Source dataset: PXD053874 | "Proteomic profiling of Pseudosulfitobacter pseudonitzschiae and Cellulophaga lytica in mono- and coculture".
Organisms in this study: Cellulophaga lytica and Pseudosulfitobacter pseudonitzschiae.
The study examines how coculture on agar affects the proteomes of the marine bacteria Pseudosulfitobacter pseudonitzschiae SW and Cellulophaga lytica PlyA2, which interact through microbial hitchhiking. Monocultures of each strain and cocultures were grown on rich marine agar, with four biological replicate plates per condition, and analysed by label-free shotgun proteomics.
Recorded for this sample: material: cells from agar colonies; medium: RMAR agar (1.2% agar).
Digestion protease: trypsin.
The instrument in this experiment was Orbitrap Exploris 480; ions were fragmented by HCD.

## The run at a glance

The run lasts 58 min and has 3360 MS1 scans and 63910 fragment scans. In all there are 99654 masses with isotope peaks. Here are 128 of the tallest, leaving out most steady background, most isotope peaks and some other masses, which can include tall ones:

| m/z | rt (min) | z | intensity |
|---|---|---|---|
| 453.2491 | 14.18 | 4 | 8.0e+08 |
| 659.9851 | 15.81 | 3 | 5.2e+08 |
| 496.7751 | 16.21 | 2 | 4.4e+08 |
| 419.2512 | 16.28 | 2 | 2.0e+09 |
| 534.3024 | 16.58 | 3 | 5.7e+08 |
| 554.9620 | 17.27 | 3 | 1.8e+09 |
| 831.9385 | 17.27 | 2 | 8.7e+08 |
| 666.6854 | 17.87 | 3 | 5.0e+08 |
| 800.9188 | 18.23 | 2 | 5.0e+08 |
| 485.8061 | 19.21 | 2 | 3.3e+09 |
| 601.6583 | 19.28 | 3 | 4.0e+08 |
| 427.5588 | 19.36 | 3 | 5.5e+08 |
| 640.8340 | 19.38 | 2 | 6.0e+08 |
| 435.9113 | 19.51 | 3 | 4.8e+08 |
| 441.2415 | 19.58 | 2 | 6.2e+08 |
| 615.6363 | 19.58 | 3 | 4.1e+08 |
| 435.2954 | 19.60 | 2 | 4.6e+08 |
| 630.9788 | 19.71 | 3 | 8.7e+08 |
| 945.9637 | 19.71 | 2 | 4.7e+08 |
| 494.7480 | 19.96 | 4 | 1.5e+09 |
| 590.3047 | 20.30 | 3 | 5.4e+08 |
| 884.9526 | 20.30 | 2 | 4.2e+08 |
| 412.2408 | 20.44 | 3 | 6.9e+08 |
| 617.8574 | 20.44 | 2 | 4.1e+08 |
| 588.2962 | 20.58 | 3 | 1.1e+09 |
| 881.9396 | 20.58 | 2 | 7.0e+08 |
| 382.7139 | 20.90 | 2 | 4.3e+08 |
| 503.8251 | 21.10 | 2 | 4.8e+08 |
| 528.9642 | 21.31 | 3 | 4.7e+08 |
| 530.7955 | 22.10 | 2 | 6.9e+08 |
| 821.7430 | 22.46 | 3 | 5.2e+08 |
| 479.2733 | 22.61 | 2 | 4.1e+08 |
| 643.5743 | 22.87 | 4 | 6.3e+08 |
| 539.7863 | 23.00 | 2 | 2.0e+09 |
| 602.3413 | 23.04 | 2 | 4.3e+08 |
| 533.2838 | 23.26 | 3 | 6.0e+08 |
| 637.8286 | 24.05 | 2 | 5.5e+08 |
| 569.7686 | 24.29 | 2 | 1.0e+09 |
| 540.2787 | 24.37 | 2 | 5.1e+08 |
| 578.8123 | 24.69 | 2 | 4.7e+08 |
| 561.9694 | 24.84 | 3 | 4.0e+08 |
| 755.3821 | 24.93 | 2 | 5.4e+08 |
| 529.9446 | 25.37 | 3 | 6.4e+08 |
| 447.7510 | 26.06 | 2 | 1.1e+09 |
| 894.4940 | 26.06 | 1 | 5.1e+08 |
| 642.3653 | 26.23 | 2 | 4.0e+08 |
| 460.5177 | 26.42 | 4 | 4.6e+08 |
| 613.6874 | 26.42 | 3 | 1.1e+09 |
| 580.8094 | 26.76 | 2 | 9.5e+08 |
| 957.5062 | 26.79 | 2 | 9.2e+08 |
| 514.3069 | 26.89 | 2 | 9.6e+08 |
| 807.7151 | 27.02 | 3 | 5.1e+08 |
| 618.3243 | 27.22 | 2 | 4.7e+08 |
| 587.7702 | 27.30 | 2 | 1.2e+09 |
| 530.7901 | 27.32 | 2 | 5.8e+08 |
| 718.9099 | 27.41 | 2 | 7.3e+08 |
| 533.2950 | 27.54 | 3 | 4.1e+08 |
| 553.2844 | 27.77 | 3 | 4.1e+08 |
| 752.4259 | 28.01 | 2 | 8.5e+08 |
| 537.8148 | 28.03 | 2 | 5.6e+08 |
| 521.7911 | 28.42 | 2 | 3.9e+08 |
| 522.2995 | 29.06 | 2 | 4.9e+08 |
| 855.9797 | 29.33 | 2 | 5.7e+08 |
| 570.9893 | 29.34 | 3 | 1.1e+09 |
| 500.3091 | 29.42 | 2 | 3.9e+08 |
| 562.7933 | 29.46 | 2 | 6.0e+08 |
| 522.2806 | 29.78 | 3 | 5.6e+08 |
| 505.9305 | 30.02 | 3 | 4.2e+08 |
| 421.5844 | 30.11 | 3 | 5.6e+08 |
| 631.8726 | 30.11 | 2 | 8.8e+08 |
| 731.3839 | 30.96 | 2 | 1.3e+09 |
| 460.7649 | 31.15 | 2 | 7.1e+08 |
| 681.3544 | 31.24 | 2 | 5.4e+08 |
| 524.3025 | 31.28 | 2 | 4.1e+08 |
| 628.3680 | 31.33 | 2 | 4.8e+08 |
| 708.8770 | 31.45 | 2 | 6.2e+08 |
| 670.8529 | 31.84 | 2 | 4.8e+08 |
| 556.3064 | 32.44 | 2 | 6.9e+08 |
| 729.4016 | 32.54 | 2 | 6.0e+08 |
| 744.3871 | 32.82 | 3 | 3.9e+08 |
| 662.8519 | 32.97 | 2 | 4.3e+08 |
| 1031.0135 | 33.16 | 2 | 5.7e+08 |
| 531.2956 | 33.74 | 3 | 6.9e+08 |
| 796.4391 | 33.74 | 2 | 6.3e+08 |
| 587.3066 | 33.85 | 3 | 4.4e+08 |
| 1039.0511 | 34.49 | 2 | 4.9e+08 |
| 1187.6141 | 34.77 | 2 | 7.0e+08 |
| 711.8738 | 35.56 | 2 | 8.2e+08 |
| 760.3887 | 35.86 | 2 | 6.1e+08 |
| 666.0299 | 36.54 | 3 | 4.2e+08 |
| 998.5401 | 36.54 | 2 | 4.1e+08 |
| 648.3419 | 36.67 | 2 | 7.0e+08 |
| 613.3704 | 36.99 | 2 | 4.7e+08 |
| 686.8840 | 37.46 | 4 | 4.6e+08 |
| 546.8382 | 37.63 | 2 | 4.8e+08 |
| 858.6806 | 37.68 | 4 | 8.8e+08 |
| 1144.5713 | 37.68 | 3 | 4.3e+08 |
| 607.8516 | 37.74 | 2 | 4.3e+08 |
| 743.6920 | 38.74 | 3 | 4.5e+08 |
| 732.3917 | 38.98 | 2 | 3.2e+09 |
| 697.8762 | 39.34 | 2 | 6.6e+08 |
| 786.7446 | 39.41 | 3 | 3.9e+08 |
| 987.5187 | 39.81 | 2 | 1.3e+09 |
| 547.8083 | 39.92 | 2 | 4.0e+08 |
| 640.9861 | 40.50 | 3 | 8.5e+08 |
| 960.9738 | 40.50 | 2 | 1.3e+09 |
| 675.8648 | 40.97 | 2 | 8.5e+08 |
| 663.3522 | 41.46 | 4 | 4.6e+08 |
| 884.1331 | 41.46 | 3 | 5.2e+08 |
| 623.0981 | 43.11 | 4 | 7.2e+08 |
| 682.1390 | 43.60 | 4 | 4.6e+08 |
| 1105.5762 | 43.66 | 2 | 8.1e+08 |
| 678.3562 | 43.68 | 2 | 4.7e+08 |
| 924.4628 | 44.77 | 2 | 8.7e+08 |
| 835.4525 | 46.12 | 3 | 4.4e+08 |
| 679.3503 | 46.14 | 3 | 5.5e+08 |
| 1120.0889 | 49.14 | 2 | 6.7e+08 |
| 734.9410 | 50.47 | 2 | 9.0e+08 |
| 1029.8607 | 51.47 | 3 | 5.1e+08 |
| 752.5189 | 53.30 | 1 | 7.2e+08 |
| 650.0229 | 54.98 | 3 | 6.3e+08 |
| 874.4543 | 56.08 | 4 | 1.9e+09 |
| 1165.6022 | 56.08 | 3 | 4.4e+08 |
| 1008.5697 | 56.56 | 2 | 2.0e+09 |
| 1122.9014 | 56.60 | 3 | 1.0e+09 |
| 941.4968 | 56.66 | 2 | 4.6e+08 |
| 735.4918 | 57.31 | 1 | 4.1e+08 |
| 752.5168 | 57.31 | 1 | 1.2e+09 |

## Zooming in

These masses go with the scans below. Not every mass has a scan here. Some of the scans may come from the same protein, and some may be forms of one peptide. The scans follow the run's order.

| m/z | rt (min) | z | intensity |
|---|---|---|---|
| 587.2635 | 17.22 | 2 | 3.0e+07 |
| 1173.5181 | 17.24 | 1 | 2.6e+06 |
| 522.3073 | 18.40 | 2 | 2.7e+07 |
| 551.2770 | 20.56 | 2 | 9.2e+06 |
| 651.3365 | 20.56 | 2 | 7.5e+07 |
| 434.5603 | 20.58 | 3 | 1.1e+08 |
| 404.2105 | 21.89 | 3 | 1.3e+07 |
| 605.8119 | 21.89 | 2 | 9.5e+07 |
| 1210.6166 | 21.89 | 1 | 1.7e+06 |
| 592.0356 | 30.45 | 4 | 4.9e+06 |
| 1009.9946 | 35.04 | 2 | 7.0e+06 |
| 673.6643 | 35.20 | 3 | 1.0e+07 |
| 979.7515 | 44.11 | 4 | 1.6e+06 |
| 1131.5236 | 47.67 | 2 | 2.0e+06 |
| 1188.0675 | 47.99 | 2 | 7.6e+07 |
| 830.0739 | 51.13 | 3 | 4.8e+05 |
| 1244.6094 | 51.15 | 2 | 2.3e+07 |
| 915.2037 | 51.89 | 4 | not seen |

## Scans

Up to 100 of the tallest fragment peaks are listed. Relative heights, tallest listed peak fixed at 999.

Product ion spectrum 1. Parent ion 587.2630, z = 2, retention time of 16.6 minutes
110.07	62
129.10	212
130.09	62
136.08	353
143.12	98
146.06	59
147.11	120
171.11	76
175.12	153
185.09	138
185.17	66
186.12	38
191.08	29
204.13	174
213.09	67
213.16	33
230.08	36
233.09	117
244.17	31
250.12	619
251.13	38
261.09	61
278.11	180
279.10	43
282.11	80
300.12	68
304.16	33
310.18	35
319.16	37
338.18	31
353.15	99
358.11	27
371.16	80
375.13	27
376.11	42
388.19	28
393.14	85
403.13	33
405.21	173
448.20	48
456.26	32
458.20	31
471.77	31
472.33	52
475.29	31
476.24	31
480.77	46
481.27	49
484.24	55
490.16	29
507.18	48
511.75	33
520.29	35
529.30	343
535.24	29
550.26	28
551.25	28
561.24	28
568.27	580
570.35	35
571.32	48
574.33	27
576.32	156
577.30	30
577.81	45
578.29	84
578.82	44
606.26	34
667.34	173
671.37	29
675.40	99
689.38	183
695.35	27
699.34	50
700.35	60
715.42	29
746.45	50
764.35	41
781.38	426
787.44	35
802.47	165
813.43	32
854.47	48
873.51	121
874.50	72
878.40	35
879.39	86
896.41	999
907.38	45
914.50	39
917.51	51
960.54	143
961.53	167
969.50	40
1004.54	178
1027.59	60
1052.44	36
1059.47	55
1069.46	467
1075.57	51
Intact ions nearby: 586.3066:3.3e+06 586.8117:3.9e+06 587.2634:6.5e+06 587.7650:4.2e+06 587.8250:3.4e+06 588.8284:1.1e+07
Putative peptide: NYDNVYTER
Match confidence: 99%
Assignments:
y1	175.12
y2	304.16
y3	405.21
y4	568.27
y5	667.34
y6	781.38
y7	896.41
y8	1059.47
b2	278.11
b3	393.14
b4	507.18
b5	606.26
y3-NH3	388.19
y4-H2O	550.26
y4-NH3	551.25
y6-NH3	764.35
y7-H2O	878.40
y7-NH3	879.39
b2-NH3	261.09
b3-H2O	375.13
b3-NH3	376.11
b4-NH3	490.16
a2	250.12
DN internal	230.08
immonium Y	136.08
Likely co-fragmented peptide: VASGNAVTGLTGK (2+, m/z 587.83): y1 147.11, b2 171.11, y2 204.13, y5 475.29, y7 675.40, y8 746.45, y10 917.51, y11 1004.54, y12 1075.57

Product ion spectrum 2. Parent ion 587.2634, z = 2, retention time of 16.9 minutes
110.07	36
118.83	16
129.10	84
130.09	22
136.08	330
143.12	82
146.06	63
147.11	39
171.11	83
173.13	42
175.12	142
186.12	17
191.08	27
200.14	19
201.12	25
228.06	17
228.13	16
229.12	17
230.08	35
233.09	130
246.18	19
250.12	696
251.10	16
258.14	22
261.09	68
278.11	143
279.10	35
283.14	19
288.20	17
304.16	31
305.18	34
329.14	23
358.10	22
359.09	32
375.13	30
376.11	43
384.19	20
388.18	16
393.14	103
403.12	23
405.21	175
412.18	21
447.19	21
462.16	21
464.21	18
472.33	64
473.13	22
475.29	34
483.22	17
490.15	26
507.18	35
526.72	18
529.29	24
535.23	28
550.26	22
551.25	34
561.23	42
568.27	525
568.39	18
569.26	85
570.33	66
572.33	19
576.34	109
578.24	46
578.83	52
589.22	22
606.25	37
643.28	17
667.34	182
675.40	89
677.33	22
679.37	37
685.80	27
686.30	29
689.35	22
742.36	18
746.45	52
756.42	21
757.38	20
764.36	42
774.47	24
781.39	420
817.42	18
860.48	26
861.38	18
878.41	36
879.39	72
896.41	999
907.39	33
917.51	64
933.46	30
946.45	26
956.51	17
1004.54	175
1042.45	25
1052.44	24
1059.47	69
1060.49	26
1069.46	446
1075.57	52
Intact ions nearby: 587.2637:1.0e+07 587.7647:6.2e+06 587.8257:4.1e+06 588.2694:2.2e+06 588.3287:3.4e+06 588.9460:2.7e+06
The same precursor as scan 1 and at about the same time. Recurring here: that scan's y1, y2, y3, y4, y5, y6, y7 and y8.
Putative peptide: NYDNVYTER
Match confidence: 99%
Assignments:
y1	175.12
y2	304.16
y3	405.21
y4	568.27
y5	667.34
y6	781.39
y7	896.41
y8	1059.47
b2	278.11
b3	393.14
b4	507.18
b5	606.25
y3-NH3	388.18
y4-NH3	551.25
y6-NH3	764.36
y7-H2O	878.41
y7-NH3	879.39
y8-NH3	1042.45
b2-NH3	261.09
b3-H2O	375.13
b3-NH3	376.11
b4-NH3	490.15
b5-NH3	589.22
a2	250.12
DN internal	230.08
YD internal	279.10
DNV internal	329.14
immonium Y	136.08
Likely co-fragmented peptide: VASGNAVTGLTGK (2+, m/z 587.83): y1 147.11, b2 171.11, b3 258.14, y3 305.18, y5 475.29, y6 576.34, y7 675.40, y8 746.45, b9 757.38, y10 917.51, y11 1004.54, y12 1075.57

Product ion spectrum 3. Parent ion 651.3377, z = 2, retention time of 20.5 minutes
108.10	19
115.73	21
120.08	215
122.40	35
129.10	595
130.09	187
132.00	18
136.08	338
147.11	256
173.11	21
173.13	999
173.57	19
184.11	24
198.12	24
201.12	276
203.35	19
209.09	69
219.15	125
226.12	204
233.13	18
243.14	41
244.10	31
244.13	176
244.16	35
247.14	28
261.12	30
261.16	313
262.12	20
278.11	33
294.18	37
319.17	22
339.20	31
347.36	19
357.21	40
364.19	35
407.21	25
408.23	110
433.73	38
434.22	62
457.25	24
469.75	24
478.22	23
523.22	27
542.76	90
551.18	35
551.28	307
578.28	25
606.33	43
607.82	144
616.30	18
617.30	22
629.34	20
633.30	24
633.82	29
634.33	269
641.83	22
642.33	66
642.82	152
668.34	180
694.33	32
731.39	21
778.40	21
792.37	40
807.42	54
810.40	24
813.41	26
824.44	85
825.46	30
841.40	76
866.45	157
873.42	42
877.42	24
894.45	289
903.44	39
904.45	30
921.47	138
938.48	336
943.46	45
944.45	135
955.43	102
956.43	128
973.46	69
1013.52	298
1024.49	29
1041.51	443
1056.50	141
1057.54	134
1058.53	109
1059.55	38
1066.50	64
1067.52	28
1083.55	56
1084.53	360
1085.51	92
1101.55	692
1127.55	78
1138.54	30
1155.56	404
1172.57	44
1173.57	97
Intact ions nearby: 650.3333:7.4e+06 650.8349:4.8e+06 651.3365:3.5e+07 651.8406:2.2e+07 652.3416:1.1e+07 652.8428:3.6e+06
Putative peptide: SLYNRPYFNK
Match confidence: 99%
Assignments:
y1	147.11
y2	261.16
y3	408.23
y5	668.34
y6	824.44
y7	938.48
y7(2+)	469.75
y8	1101.55
y8(2+)	551.28
y9(2+)	607.82
b2	201.12
b3	364.19
b4	478.22
b5	634.33
b6	731.39
b7	894.45
b8	1041.51
b9	1155.56
b9(2+)	578.28
y1-H2O	129.10
y1-NH3	130.09
y2-H2O	243.14
y2-NH3	244.13
y6-NH3	807.42
y8-NH3	1084.53
y8-NH3(2+)	542.76
b5-NH3	617.30
b7-NH3	877.42
b8-NH3	1024.49
b9-NH3	1138.54
a2	173.13
a5	606.33
a7	866.45
a8	1013.52
a9	1127.55
parent-H2O(2+)	642.33
parent-NH3(2+)	642.82
PY-CO internal	233.13
PY internal	261.12
FN internal	262.12
YN internal	278.11
YNR internal	434.22
immonium F	120.08
immonium Y	136.08

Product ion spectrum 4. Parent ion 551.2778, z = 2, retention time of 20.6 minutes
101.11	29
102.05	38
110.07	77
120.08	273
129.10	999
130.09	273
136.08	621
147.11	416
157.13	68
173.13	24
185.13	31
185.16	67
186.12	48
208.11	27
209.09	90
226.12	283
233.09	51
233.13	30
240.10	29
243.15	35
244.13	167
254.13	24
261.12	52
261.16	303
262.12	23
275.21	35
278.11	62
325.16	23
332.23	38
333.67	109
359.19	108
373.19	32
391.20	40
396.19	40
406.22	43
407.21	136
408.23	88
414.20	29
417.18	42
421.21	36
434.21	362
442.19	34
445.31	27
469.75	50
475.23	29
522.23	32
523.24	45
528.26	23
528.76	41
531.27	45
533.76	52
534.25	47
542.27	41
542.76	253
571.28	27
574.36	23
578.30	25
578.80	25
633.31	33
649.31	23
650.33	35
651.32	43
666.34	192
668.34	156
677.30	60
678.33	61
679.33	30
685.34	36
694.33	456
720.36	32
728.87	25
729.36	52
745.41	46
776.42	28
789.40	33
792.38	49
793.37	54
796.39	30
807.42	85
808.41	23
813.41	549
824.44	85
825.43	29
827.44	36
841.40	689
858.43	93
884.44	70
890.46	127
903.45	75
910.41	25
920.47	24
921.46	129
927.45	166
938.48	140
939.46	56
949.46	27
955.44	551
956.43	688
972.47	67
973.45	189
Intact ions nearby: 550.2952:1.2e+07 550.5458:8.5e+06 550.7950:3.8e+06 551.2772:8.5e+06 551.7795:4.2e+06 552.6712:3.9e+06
Relative to scan 3, the neutral mass is about 200.12 Da lighter. The two peak together, so the shorter may have broken off the longer in the ion source. Recurring here: scan 3's y1, y2, y5, y6, y7 and y7(2+). Shifted by that mass: scan 3's b5 to 434.21 (b3 here), b6 to 531.27 (b4 here), b7 to 694.33 (b5 here), b8 to 841.40 (b6 here), b9 to 955.44 (b7 here).
Putative peptide: YNRPYFNK
Match confidence: 99%
Assignments:
y1	147.11
y2	261.16
y5	668.34
y6	824.44
y7	938.48
y7(2+)	469.75
b2	278.11
b3	434.21
b4	531.27
b5	694.33
b6	841.40
b6(2+)	421.21
b7	955.44
y1-H2O	129.10
y1-NH3	130.09
y2-H2O	243.15
y2-NH3	244.13
y3-NH3	391.20
y5-NH3	651.32
y6-NH3	807.42
y7-NH3	921.46
b5-NH3	677.30
a3	406.22
a5	666.34
a6	813.41
a7	927.45
parent-NH3(2+)	542.76
PY-CO internal	233.13
PY internal	261.12
FN internal	262.12
PYFN internal	522.23
immonium K	101.11
immonium F	120.08
immonium Y	136.08

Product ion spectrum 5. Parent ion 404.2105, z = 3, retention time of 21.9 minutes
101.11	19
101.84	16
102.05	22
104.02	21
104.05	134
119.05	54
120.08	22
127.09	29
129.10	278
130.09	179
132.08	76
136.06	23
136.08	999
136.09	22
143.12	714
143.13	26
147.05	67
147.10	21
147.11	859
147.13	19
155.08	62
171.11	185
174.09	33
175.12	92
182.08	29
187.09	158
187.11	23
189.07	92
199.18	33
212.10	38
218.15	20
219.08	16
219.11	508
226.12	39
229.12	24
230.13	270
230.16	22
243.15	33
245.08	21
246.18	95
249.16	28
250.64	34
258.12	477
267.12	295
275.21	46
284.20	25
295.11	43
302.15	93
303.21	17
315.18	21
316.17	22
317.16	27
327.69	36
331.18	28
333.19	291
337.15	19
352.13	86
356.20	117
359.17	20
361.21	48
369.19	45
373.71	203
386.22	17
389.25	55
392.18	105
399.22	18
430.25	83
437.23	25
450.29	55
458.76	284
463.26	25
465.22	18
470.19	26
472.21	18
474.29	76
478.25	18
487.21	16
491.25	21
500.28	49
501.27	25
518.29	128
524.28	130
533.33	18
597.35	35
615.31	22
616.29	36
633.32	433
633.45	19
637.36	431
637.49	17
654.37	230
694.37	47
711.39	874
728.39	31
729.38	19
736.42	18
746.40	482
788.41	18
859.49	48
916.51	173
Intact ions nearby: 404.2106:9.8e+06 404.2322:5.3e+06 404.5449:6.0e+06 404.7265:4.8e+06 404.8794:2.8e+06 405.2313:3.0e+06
Putative peptide: YMGLLDENKK
Match confidence: 99%
Assignments:
y1	147.11
y2	275.21
y3	389.25
y4	518.29
y5	633.32
y5(2+)	317.16
y6	746.40
y6(2+)	373.71
y7	859.49
y7(2+)	430.25
y8	916.51
y8(2+)	458.76
y9(2+)	524.28
b2	295.11
b3	352.13
b4	465.22
y1-H2O	129.10
y1-NH3	130.09
y4-H2O	500.28
y4-H2O(2+)	250.64
y5-H2O	615.31
y5-NH3	616.29
y6-H2O	728.39
a2	267.12
GL-CO internal	143.12
GL internal	171.11
MG internal	189.07
LD internal	229.12
NK internal	243.15
DE internal	245.08
GLL internal	284.20
MGL internal	302.15
GLLD internal	399.22
LDEN internal	472.21
DENK internal	487.21
immonium K	101.11
immonium E	102.05
immonium M	104.05
immonium Y	136.08

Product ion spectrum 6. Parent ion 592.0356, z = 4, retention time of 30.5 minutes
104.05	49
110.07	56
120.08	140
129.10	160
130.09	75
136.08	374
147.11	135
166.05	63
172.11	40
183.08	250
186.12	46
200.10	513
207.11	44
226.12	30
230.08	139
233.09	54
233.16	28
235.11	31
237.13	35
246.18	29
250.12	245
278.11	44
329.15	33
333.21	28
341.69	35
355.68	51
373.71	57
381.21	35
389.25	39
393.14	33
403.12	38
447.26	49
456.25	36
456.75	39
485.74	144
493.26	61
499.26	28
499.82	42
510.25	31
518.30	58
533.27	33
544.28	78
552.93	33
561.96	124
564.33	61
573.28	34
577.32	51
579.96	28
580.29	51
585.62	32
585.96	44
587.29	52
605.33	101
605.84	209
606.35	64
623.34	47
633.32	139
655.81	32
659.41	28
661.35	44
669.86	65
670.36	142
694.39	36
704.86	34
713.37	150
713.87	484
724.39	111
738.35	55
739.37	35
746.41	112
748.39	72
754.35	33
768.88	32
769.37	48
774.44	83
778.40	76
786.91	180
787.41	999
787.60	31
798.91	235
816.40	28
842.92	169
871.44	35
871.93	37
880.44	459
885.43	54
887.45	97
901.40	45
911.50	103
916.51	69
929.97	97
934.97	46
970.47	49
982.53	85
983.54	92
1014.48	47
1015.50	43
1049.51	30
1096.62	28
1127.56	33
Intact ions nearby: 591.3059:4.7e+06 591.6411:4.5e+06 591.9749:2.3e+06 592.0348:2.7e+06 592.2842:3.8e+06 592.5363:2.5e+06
Against scan 5, the neutral mass is about 1154.50 Da heavier. Recurring here: scan 5's y1, y3, y4, y5, y6, y6(2+) and y8.
Putative peptide: NYDNVYTERYMGLLDENKK
Match confidence: 99%
Assignments:
y1	147.11
y3	389.25
y4	518.30
y5	633.32
y6	746.41
y6(2+)	373.71
y8	916.51
y11(3+)	456.25
y12(2+)	748.39
y12(3+)	499.26
y13(2+)	798.91
y14(2+)	880.44
y14(3+)	587.29
y15(2+)	929.97
b2	278.11
b3	393.14
y1-H2O	129.10
y1-NH3	130.09
y14-H2O(2+)	871.44
y14-NH3(2+)	871.93
a2	250.12
DNV internal	329.15
immonium M	104.05
immonium Y	136.08
Likely co-fragmented peptide: AQFSEGGLAHDVINSVK (3+, m/z 591.31): b2 200.10, y2 246.18, y3 333.21, y4 447.26, y6 659.41, y7 774.44, y8 911.50, y9 982.53

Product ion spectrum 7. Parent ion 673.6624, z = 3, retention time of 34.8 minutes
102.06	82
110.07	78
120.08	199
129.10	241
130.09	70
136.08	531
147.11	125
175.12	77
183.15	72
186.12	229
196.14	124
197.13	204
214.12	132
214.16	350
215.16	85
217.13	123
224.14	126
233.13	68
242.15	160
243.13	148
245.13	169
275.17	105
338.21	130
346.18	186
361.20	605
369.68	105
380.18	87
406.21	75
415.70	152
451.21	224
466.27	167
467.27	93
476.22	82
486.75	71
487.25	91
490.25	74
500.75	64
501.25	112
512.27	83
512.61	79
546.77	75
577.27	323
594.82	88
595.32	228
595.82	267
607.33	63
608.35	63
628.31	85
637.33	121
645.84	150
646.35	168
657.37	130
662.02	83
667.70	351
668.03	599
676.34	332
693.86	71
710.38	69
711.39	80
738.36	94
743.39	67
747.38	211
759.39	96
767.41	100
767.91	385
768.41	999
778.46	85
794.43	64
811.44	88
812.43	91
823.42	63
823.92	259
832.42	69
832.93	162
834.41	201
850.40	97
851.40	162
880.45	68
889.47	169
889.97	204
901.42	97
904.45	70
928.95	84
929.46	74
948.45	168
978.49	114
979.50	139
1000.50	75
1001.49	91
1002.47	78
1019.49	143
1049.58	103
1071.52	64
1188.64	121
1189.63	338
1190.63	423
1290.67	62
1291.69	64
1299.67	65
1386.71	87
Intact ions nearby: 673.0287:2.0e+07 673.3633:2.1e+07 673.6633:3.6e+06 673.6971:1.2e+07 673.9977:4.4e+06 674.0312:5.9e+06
Putative peptide: YPDVFHAAVANSAVTDWR
Match confidence: 99%
Assignments:
y1	175.12
y2	361.20
y3	476.22
y4	577.27
y5	676.34
y6	747.38
y7	834.41
y8	948.45
y9	1019.49
b6(2+)	380.18
b7(2+)	415.70
b8	901.42
b8(2+)	451.21
b9	1000.50
b9(2+)	500.75
b10	1071.52
y9-NH3	1002.47
a2	233.13
AAV internal	242.15
immonium H	110.07
immonium F	120.08
immonium Y	136.08
b9+i	1001.49

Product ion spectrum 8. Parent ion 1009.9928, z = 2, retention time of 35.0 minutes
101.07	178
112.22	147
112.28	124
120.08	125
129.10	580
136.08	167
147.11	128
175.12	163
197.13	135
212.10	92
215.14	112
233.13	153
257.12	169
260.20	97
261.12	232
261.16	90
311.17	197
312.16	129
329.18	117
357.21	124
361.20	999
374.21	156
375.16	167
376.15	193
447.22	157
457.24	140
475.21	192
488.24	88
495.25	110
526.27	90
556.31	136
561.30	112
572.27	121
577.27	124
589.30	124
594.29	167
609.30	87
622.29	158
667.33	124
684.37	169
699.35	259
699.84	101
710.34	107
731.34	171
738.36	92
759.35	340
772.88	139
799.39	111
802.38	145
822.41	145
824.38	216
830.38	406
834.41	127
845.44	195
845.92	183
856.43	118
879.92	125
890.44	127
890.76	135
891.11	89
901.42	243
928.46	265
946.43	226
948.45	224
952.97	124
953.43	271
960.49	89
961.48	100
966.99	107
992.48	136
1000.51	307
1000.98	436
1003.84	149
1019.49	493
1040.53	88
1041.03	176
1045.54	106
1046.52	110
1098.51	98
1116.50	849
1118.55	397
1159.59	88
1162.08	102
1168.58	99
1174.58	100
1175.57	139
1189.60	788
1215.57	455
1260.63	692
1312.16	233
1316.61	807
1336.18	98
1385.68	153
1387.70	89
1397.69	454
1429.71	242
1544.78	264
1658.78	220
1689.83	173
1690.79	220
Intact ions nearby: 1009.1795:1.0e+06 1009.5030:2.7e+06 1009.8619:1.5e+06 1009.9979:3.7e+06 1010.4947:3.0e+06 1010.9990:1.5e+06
Same neutral mass as scan 7, in a different charge state and at about the same time. The peaks in common include that scan's b8, b9, y1, y2, y4, y7, y8 and y9.
Putative peptide: YPDVFHAAVANSAVTDWR
Match confidence: 99%
Assignments:
y1	175.12
y2	361.20
y4	577.27
y7	834.41
y8	948.45
y9	1019.49
y10	1118.55
y11	1189.60
y12	1260.63
y13	1397.69
y13(2+)	699.35
y14	1544.78
y14(2+)	772.88
y15(2+)	822.41
y16(2+)	879.92
y17(2+)	928.46
b2	261.12
b3	376.15
b4	475.21
b5	622.29
b6	759.35
b7	830.38
b8	901.42
b9	1000.51
b16	1658.78
a2	233.13
a4	447.22
parent-H2O(2+)	1000.98
PDV internal	312.16
immonium F	120.08
immonium Y	136.08

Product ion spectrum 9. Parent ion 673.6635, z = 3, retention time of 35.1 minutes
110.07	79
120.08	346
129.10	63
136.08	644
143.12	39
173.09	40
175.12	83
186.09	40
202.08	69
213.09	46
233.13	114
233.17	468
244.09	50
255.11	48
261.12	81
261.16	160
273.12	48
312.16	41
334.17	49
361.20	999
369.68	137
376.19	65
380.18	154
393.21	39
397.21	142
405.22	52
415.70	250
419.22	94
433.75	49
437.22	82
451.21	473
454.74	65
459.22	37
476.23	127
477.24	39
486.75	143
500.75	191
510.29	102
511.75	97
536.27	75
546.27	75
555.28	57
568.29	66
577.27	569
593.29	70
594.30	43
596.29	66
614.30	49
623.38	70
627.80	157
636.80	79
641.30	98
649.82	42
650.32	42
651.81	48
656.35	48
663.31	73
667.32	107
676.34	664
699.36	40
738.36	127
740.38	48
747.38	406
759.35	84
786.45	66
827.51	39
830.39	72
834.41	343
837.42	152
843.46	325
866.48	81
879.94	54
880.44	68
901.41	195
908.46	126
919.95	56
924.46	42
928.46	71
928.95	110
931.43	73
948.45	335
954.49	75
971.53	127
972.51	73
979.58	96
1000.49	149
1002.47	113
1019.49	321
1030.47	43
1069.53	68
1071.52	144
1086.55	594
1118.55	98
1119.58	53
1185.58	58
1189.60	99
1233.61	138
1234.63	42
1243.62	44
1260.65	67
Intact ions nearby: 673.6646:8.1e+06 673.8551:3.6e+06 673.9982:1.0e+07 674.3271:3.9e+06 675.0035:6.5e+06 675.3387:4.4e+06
The same neutral mass as scan 8, in a different charge state and at about the same time. The peaks in common include that scan's y8, y9, y10, y11, y12, y13(2+), y16(2+) and y17(2+).
Putative peptide: YPDVFHAAVANSAVTDWR
Match confidence: 99%
Assignments:
y1	175.12
y2	361.20
y3	476.23
y4	577.27
y5	676.34
y6	747.38
y7	834.41
y8	948.45
y9	1019.49
y10	1118.55
y11	1189.60
y12	1260.65
y13(2+)	699.36
y16(2+)	879.94
y17(2+)	928.46
b2	261.12
b6	759.35
b6(2+)	380.18
b7	830.39
b7(2+)	415.70
b8	901.41
b8(2+)	451.21
b9	1000.49
b9(2+)	500.75
b10	1071.52
b10(2+)	536.27
b11	1185.58
b11(2+)	593.29
b12(2+)	636.80
y8-NH3	931.43
y9-NH3	1002.47
y12-NH3	1243.62
y17-NH3(2+)	919.95
b12-H2O(2+)	627.80
b13-H2O(2+)	663.31
a2	233.13
AN internal	186.09
NS internal	202.08
PD internal	213.09
ANS-H2O internal	255.11
ANS internal	273.12
PDV internal	312.16
PDVFH internal	596.29
PDVFHA internal	667.32
immonium H	110.07
immonium F	120.08
immonium Y	136.08
y16(2+)+i	880.44

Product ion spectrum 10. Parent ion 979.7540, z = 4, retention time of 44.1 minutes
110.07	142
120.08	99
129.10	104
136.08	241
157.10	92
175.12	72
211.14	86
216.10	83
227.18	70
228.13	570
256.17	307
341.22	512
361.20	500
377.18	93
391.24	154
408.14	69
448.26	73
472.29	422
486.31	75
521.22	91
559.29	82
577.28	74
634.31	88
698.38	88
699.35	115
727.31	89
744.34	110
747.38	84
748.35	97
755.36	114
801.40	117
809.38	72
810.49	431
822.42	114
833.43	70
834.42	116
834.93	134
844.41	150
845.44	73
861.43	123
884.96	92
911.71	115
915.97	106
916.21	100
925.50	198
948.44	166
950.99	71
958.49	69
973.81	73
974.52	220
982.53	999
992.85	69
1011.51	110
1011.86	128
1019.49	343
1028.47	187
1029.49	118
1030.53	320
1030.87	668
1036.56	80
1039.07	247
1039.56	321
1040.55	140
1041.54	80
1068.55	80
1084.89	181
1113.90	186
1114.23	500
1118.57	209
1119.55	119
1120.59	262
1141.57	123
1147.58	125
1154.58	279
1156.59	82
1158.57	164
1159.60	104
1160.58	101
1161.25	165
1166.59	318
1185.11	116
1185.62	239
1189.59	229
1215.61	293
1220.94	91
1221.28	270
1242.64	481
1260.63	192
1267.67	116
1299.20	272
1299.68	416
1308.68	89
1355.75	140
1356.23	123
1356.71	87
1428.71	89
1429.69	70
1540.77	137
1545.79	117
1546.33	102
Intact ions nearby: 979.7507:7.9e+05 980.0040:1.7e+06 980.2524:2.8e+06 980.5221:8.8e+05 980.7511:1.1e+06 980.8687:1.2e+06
Compared with scan 8, this peptide measures about 1897.02 Da heavier. Shared peaks include scan 8's y7, y8, y9, y10, y11, y12, y13(2+) and y15(2+).
Putative peptide: VGVYGTSYGGTTSATLLLRYPDVFHAAVANSAVTDWR
Match confidence: 99%
Assignments:
y1	175.12
y2	361.20
y4	577.28
y6	747.38
y7	834.42
y8	948.44
y9	1019.49
y10	1118.57
y11	1189.59
y12	1260.63
y13(2+)	699.35
y15(2+)	822.42
y28(3+)	1011.51
y29(3+)	1030.53
y30(3+)	1084.89
y33(3+)	1166.59
y34(3+)	1220.94
b2	157.10
b3	256.17
b33(3+)	1113.90
b34(3+)	1147.58
y12-H2O	1242.64
y23-H2O(2+)	1299.20
y23-NH3(2+)	1299.68
b6-H2O	559.29
b8-H2O	809.38
a2	129.10
GGT internal	216.10
GVYG internal	377.18
immonium H	110.07
immonium F	120.08
immonium Y	136.08
y29(3+)+i	1030.87
b33(3+)+i	1114.23
y34(3+)+i	1221.28

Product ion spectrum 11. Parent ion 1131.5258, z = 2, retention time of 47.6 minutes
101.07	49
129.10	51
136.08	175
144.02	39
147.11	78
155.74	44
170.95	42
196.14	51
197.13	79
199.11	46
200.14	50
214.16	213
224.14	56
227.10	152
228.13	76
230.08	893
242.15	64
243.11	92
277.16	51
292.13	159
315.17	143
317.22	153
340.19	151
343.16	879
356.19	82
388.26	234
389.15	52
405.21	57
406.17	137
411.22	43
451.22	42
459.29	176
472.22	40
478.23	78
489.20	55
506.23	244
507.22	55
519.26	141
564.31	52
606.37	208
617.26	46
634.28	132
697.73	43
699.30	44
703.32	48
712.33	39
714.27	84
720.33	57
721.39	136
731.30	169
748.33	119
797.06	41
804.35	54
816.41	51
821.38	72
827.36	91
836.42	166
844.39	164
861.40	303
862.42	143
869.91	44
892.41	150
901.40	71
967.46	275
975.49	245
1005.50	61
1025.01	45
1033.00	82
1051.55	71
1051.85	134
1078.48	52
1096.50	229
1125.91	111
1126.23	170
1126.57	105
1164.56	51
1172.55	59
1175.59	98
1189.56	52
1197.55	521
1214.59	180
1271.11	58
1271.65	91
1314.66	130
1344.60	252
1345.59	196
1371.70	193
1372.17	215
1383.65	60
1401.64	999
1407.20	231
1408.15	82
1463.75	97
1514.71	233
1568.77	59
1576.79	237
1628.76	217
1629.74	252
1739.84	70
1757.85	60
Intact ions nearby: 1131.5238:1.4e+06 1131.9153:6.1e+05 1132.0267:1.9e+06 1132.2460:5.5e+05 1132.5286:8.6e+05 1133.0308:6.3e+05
Putative peptide: DNLYQNLGFTEMDDFAAGIK
Match confidence: 99%
Assignments:
y1	147.11
y3	317.22
y4	388.26
y5	459.29
y7	721.39
y8	836.42
y9	967.46
y10	1096.50
y11	1197.55
y12	1344.60
y13	1401.64
y14	1514.71
y15	1628.76
b2	230.08
b3	343.16
b4	506.23
b5	634.28
b6	748.33
y1-H2O	129.10
y16-H2O(2+)	869.91
b4-NH3	489.20
b5-NH3	617.26
b6-NH3	731.30
b7-NH3	844.39
b8-NH3	901.40
a3	315.17
a4	478.23
a6	720.33
NL-CO internal	200.14
NL internal	228.13
AGI internal	242.15
QN internal	243.11
LY internal	277.16
YQ internal	292.13
QNL internal	356.19
LYQ internal	405.21
YQN internal	406.17
NLYQ internal	519.26
immonium Q	101.07
immonium Y	136.08

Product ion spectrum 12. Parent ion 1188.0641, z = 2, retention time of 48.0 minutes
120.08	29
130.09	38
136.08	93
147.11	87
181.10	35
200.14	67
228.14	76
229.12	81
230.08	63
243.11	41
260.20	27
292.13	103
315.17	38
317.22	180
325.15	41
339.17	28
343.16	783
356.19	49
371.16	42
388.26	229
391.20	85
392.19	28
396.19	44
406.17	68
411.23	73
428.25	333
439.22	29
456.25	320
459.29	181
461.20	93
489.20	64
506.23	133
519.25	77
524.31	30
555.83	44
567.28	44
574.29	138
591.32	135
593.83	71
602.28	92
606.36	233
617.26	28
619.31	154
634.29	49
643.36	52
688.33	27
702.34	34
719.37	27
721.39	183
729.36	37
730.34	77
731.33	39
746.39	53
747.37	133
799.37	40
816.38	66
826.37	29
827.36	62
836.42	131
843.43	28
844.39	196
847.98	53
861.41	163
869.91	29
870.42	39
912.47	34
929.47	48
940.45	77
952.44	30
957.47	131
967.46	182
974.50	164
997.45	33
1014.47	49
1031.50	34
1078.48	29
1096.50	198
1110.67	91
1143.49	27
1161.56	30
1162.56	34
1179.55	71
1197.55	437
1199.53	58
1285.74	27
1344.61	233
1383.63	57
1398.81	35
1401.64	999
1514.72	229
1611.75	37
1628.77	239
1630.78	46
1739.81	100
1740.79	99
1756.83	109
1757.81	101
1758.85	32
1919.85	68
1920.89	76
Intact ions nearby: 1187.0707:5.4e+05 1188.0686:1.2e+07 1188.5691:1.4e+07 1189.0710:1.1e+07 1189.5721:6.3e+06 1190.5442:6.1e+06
Against scan 11, the neutral mass is about 113.08 Da heavier. Shared peaks include scan 11's y8, y9, y10, y11, y12, y13, y14 and y15. Shifted by that mass: that scan's b2 to 343.16 (b3 here), b3 to 456.25 (b4 here), b4 to 619.31 (b5 here), b5 to 747.37 (b6 here), b6 to 861.41 (b7 here).
Putative peptide: LDNLYQNLGFTEMDDFAAGIK
Match confidence: 99%
Assignments:
y1	147.11
y2	260.20
y3	317.22
y4	388.26
y5	459.29
y6	606.36
y7	721.39
y8	836.42
y9	967.46
y10	1096.50
y11	1197.55
y12	1344.61
y13	1401.64
y14	1514.72
y15	1628.77
y16	1756.83
b2	229.12
b3	343.16
b4	456.25
b5	619.31
b6	747.37
b7	861.41
b8	974.50
y1-NH3	130.09
y10-H2O	1078.48
y13-H2O	1383.63
y15-NH3	1611.75
y16-NH3	1739.81
y16-H2O(2+)	869.91
b3-H2O	325.15
b4-NH3	439.22
b5-NH3	602.28
b6-H2O	729.36
b6-NH3	730.34
b7-NH3	844.39
b8-NH3	957.47
b10-NH3	1161.56
a3	315.17
a4	428.25
a5	591.32
a6	719.37
parent-NH3(2+)	1179.55
NL-CO internal	200.14
NL internal	228.14
DN internal	230.08
QN internal	243.11
YQ internal	292.13
QNL internal	356.19
NLY internal	391.20
YQN internal	406.17
DNLY internal	506.23
NLYQ internal	519.25
immonium F	120.08
immonium Y	136.08
y16-H2O(2+)+i	870.42

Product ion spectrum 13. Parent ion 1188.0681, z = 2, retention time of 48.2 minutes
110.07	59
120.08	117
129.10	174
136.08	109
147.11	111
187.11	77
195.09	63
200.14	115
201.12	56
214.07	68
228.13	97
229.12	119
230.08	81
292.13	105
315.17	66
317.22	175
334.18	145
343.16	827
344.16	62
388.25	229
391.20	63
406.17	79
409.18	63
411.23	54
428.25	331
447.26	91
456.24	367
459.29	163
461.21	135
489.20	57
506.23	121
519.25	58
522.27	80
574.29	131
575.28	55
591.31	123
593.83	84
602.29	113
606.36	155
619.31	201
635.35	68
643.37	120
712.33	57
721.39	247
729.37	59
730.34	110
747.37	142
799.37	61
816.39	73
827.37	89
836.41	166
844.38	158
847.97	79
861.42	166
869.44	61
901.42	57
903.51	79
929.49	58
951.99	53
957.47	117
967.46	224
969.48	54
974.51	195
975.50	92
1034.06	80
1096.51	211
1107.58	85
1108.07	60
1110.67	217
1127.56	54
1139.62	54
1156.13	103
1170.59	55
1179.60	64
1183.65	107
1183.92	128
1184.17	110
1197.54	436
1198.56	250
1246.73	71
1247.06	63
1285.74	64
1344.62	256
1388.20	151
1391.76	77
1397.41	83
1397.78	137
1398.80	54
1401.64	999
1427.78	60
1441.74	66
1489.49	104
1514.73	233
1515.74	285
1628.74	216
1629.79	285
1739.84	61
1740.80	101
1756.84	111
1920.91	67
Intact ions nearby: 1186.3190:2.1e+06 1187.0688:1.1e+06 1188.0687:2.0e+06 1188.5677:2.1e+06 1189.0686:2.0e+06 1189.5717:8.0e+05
Same precursor as scan 12 and at about the same time. Shared peaks include scan 12's y9, y10, y11, y12, y13, y14, y15 and y16.
Putative peptide: LDNLYQNLGFTEMDDFAAGIK
Match confidence: 99%
Assignments:
y1	147.11
y3	317.22
y4	388.25
y5	459.29
y6	606.36
y7	721.39
y8	836.41
y9	967.46
y10	1096.51
y11	1197.54
y12	1344.62
y13	1401.64
y14	1514.73
y15	1628.74
y16	1756.84
b2	229.12
b3	343.16
b4	456.24
b5	619.31
b6	747.37
b7	861.42
b8	974.51
y1-H2O	129.10
b5-NH3	602.29
b6-H2O	729.37
b6-NH3	730.34
b7-NH3	844.38
b8-NH3	957.47
a2	201.12
a3	315.17
a4	428.25
a5	591.31
NL-CO internal	200.14
NL internal	228.13
DN internal	230.08
YQ internal	292.13
NLY internal	391.20
DNLY internal	506.23
NLYQ internal	519.25
immonium F	120.08
immonium Y	136.08
y14+i	1515.74

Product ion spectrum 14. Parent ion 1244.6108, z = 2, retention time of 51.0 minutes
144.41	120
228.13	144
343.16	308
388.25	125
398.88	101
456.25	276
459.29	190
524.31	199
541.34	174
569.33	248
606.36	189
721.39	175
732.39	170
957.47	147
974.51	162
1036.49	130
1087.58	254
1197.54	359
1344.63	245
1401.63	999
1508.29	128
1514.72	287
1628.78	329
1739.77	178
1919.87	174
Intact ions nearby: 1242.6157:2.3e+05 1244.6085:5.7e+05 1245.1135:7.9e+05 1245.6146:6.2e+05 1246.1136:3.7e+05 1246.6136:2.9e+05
Relative to scan 13, the neutral mass is about 113.09 Da heavier. The peaks in common include scan 13's y5, y6, y7, y11, y12, y13, y14 and y15. Moved by the same mass: that scan's b3 to 456.25 (b4 here), b4 to 569.33 (b5 here), b5 to 732.39 (b6 here), b8 to 1087.58 (b9 here).
Putative peptide: LLDNLYQNLGFTEMDDFAAGIK
Match confidence: 99%
Assignments:
y4	388.25
y5	459.29
y6	606.36
y7	721.39
y11	1197.54
y12	1344.63
y13	1401.63
y14	1514.72
y15	1628.78
y17	1919.87
b4	456.25
b5	569.33
b6	732.39
b9	1087.58
y16-NH3	1739.77
b8-NH3	957.47
NL internal	228.13
LDN internal	343.16

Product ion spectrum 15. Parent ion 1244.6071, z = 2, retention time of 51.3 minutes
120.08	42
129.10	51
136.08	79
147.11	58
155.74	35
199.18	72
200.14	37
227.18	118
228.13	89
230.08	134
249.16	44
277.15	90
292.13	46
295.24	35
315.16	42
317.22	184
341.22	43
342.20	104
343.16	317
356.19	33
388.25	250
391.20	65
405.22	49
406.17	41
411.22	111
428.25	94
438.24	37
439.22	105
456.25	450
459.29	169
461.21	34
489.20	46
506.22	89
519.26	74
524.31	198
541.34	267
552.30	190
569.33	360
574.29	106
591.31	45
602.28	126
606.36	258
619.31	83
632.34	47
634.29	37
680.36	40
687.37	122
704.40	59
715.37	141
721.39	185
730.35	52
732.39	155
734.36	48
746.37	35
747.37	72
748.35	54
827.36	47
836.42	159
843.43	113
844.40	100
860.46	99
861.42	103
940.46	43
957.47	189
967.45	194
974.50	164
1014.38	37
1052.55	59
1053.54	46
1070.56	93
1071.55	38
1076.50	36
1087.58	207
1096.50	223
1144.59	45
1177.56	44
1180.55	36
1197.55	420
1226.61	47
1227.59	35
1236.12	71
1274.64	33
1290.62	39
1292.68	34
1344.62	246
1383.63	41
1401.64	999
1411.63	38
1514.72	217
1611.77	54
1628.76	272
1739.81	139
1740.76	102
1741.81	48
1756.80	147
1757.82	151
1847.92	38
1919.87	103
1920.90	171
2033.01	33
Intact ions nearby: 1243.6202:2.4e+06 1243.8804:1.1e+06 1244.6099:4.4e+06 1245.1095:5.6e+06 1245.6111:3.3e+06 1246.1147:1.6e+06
The same precursor as scan 14 and at about the same time. The peaks in common include that scan's y6, y7, y11, y12, y13, y14, y15 and y17.
Putative peptide: LLDNLYQNLGFTEMDDFAAGIK
Match confidence: 99%
Assignments:
y1	147.11
y3	317.22
y4	388.25
y5	459.29
y6	606.36
y7	721.39
y8	836.42
y9	967.45
y10	1096.50
y11	1197.55
y12	1344.62
y13	1401.64
y14	1514.72
y15	1628.76
y17	1919.87
b2	227.18
b3	342.20
b4	456.25
b5	569.33
b6	732.39
b7	860.46
b8	974.50
b9	1087.58
b10	1144.59
y1-H2O	129.10
y13-H2O	1383.63
y16-NH3	1739.81
b4-H2O	438.24
b4-NH3	439.22
b5-NH3	552.30
b6-NH3	715.37
b7-NH3	843.43
b8-NH3	957.47
b9-NH3	1070.56
b11-NH3	1274.64
a2	199.18
a4	428.25
a5	541.34
a6	704.40
NL-CO internal	200.14
NL internal	228.13
DN internal	230.08
LY-CO internal	249.16
LY internal	277.15
YQ internal	292.13
LDN internal	343.16
QNL internal	356.19
NLY internal	391.20
LYQ internal	405.22
YQN internal	406.17
DNLY internal	506.22
NLYQ internal	519.26
immonium F	120.08
immonium Y	136.08

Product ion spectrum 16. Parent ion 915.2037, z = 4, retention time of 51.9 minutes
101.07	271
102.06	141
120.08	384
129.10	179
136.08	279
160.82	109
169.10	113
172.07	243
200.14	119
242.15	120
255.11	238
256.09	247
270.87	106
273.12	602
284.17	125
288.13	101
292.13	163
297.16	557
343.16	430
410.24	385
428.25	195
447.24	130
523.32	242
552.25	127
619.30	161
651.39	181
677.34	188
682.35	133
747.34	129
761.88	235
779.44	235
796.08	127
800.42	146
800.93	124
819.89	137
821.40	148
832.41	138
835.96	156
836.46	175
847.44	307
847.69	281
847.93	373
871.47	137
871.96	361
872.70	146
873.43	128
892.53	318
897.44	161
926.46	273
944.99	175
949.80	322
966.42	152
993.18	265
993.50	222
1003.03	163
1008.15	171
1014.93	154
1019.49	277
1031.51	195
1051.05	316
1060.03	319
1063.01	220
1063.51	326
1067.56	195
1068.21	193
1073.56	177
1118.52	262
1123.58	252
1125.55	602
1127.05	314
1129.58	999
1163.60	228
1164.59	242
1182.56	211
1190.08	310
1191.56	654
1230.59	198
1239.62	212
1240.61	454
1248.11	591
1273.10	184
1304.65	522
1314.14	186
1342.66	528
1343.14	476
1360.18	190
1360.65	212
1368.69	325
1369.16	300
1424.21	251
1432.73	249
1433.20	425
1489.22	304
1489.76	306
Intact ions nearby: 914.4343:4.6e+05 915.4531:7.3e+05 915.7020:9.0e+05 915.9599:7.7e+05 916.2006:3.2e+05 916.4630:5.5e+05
Putative peptide: LDNLYQNLGFTEMDDFAAGIKSLYNRPYFNK
Match confidence: 90%
Assignments:
y13(2+)	800.42
y14(2+)	835.96
y15(2+)	871.47
y16(2+)	944.99
y18(2+)	1060.03
y19(2+)	1125.55
y20(2+)	1190.08
y21(2+)	1240.61
y22(2+)	1314.14
y23(2+)	1342.66
b3	343.16
b5	619.30
b9	1031.51
b24(2+)	1360.65
y1-H2O	129.10
y17-H2O(2+)	993.50
y18-H2O(2+)	1051.05
AGI internal	242.15
immonium Q	101.07
immonium E	102.06
immonium F	120.08
immonium Y	136.08
y14(2+)+i	836.46

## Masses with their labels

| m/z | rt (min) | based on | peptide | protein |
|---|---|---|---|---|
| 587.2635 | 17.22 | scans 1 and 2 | NYDNVYTER | Dipeptidyl-peptidase IV (F0RF75) |
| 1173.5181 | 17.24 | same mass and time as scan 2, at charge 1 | NYDNVYTER | Dipeptidyl-peptidase IV (F0RF75) |
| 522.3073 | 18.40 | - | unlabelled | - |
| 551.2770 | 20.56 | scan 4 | YNRPYFNK | Dipeptidyl-peptidase IV (F0RF75) |
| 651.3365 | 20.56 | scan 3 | SLYNRPYFNK | Dipeptidyl-peptidase IV (F0RF75) |
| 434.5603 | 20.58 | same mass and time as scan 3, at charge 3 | SLYNRPYFNK | Dipeptidyl-peptidase IV (F0RF75) |
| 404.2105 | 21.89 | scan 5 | YMGLLDENKK | Dipeptidyl-peptidase IV (F0RF75) |
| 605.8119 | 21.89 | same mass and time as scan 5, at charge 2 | YMGLLDENKK | Dipeptidyl-peptidase IV (F0RF75) |
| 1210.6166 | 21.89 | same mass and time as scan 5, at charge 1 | YMGLLDENKK | Dipeptidyl-peptidase IV (F0RF75) |
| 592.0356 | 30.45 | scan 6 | NYDNVYTERYMGLLDENKK | Dipeptidyl-peptidase IV (F0RF75) |
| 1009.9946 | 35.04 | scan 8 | YPDVFHAAVANSAVTDWR | Dipeptidyl-peptidase IV (F0RF75) |
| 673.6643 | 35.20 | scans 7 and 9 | YPDVFHAAVANSAVTDWR | Dipeptidyl-peptidase IV (F0RF75) |
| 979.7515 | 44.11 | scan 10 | VGVYGTSYGGTTSATLLLRYPDVFHAAVANSAVTDWR | Dipeptidyl-peptidase IV (F0RF75) |
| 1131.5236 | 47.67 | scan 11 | DNLYQNLGFTEMDDFAAGIK | Dipeptidyl-peptidase IV (F0RF75) |
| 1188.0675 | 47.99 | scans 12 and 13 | LDNLYQNLGFTEMDDFAAGIK | Dipeptidyl-peptidase IV (F0RF75) |
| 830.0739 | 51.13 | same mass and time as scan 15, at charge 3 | LLDNLYQNLGFTEMDDFAAGIK | Dipeptidyl-peptidase IV (F0RF75) |
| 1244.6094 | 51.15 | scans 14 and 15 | LLDNLYQNLGFTEMDDFAAGIK | Dipeptidyl-peptidase IV (F0RF75) |
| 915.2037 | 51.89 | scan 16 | LDNLYQNLGFTEMDDFAAGIKSLYNRPYFNK | Dipeptidyl-peptidase IV (F0RF75) |

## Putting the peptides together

- Scans 1, 2, 3, 4, 5, 6, 7, 8, 9, 10, 11, 12, 13, 14, 15 and 16: 11 peptides of Dipeptidyl-peptidase IV (Celly_3275, F0RF75). These scans cover residues 521-552 and 555-610 of its 689 residues.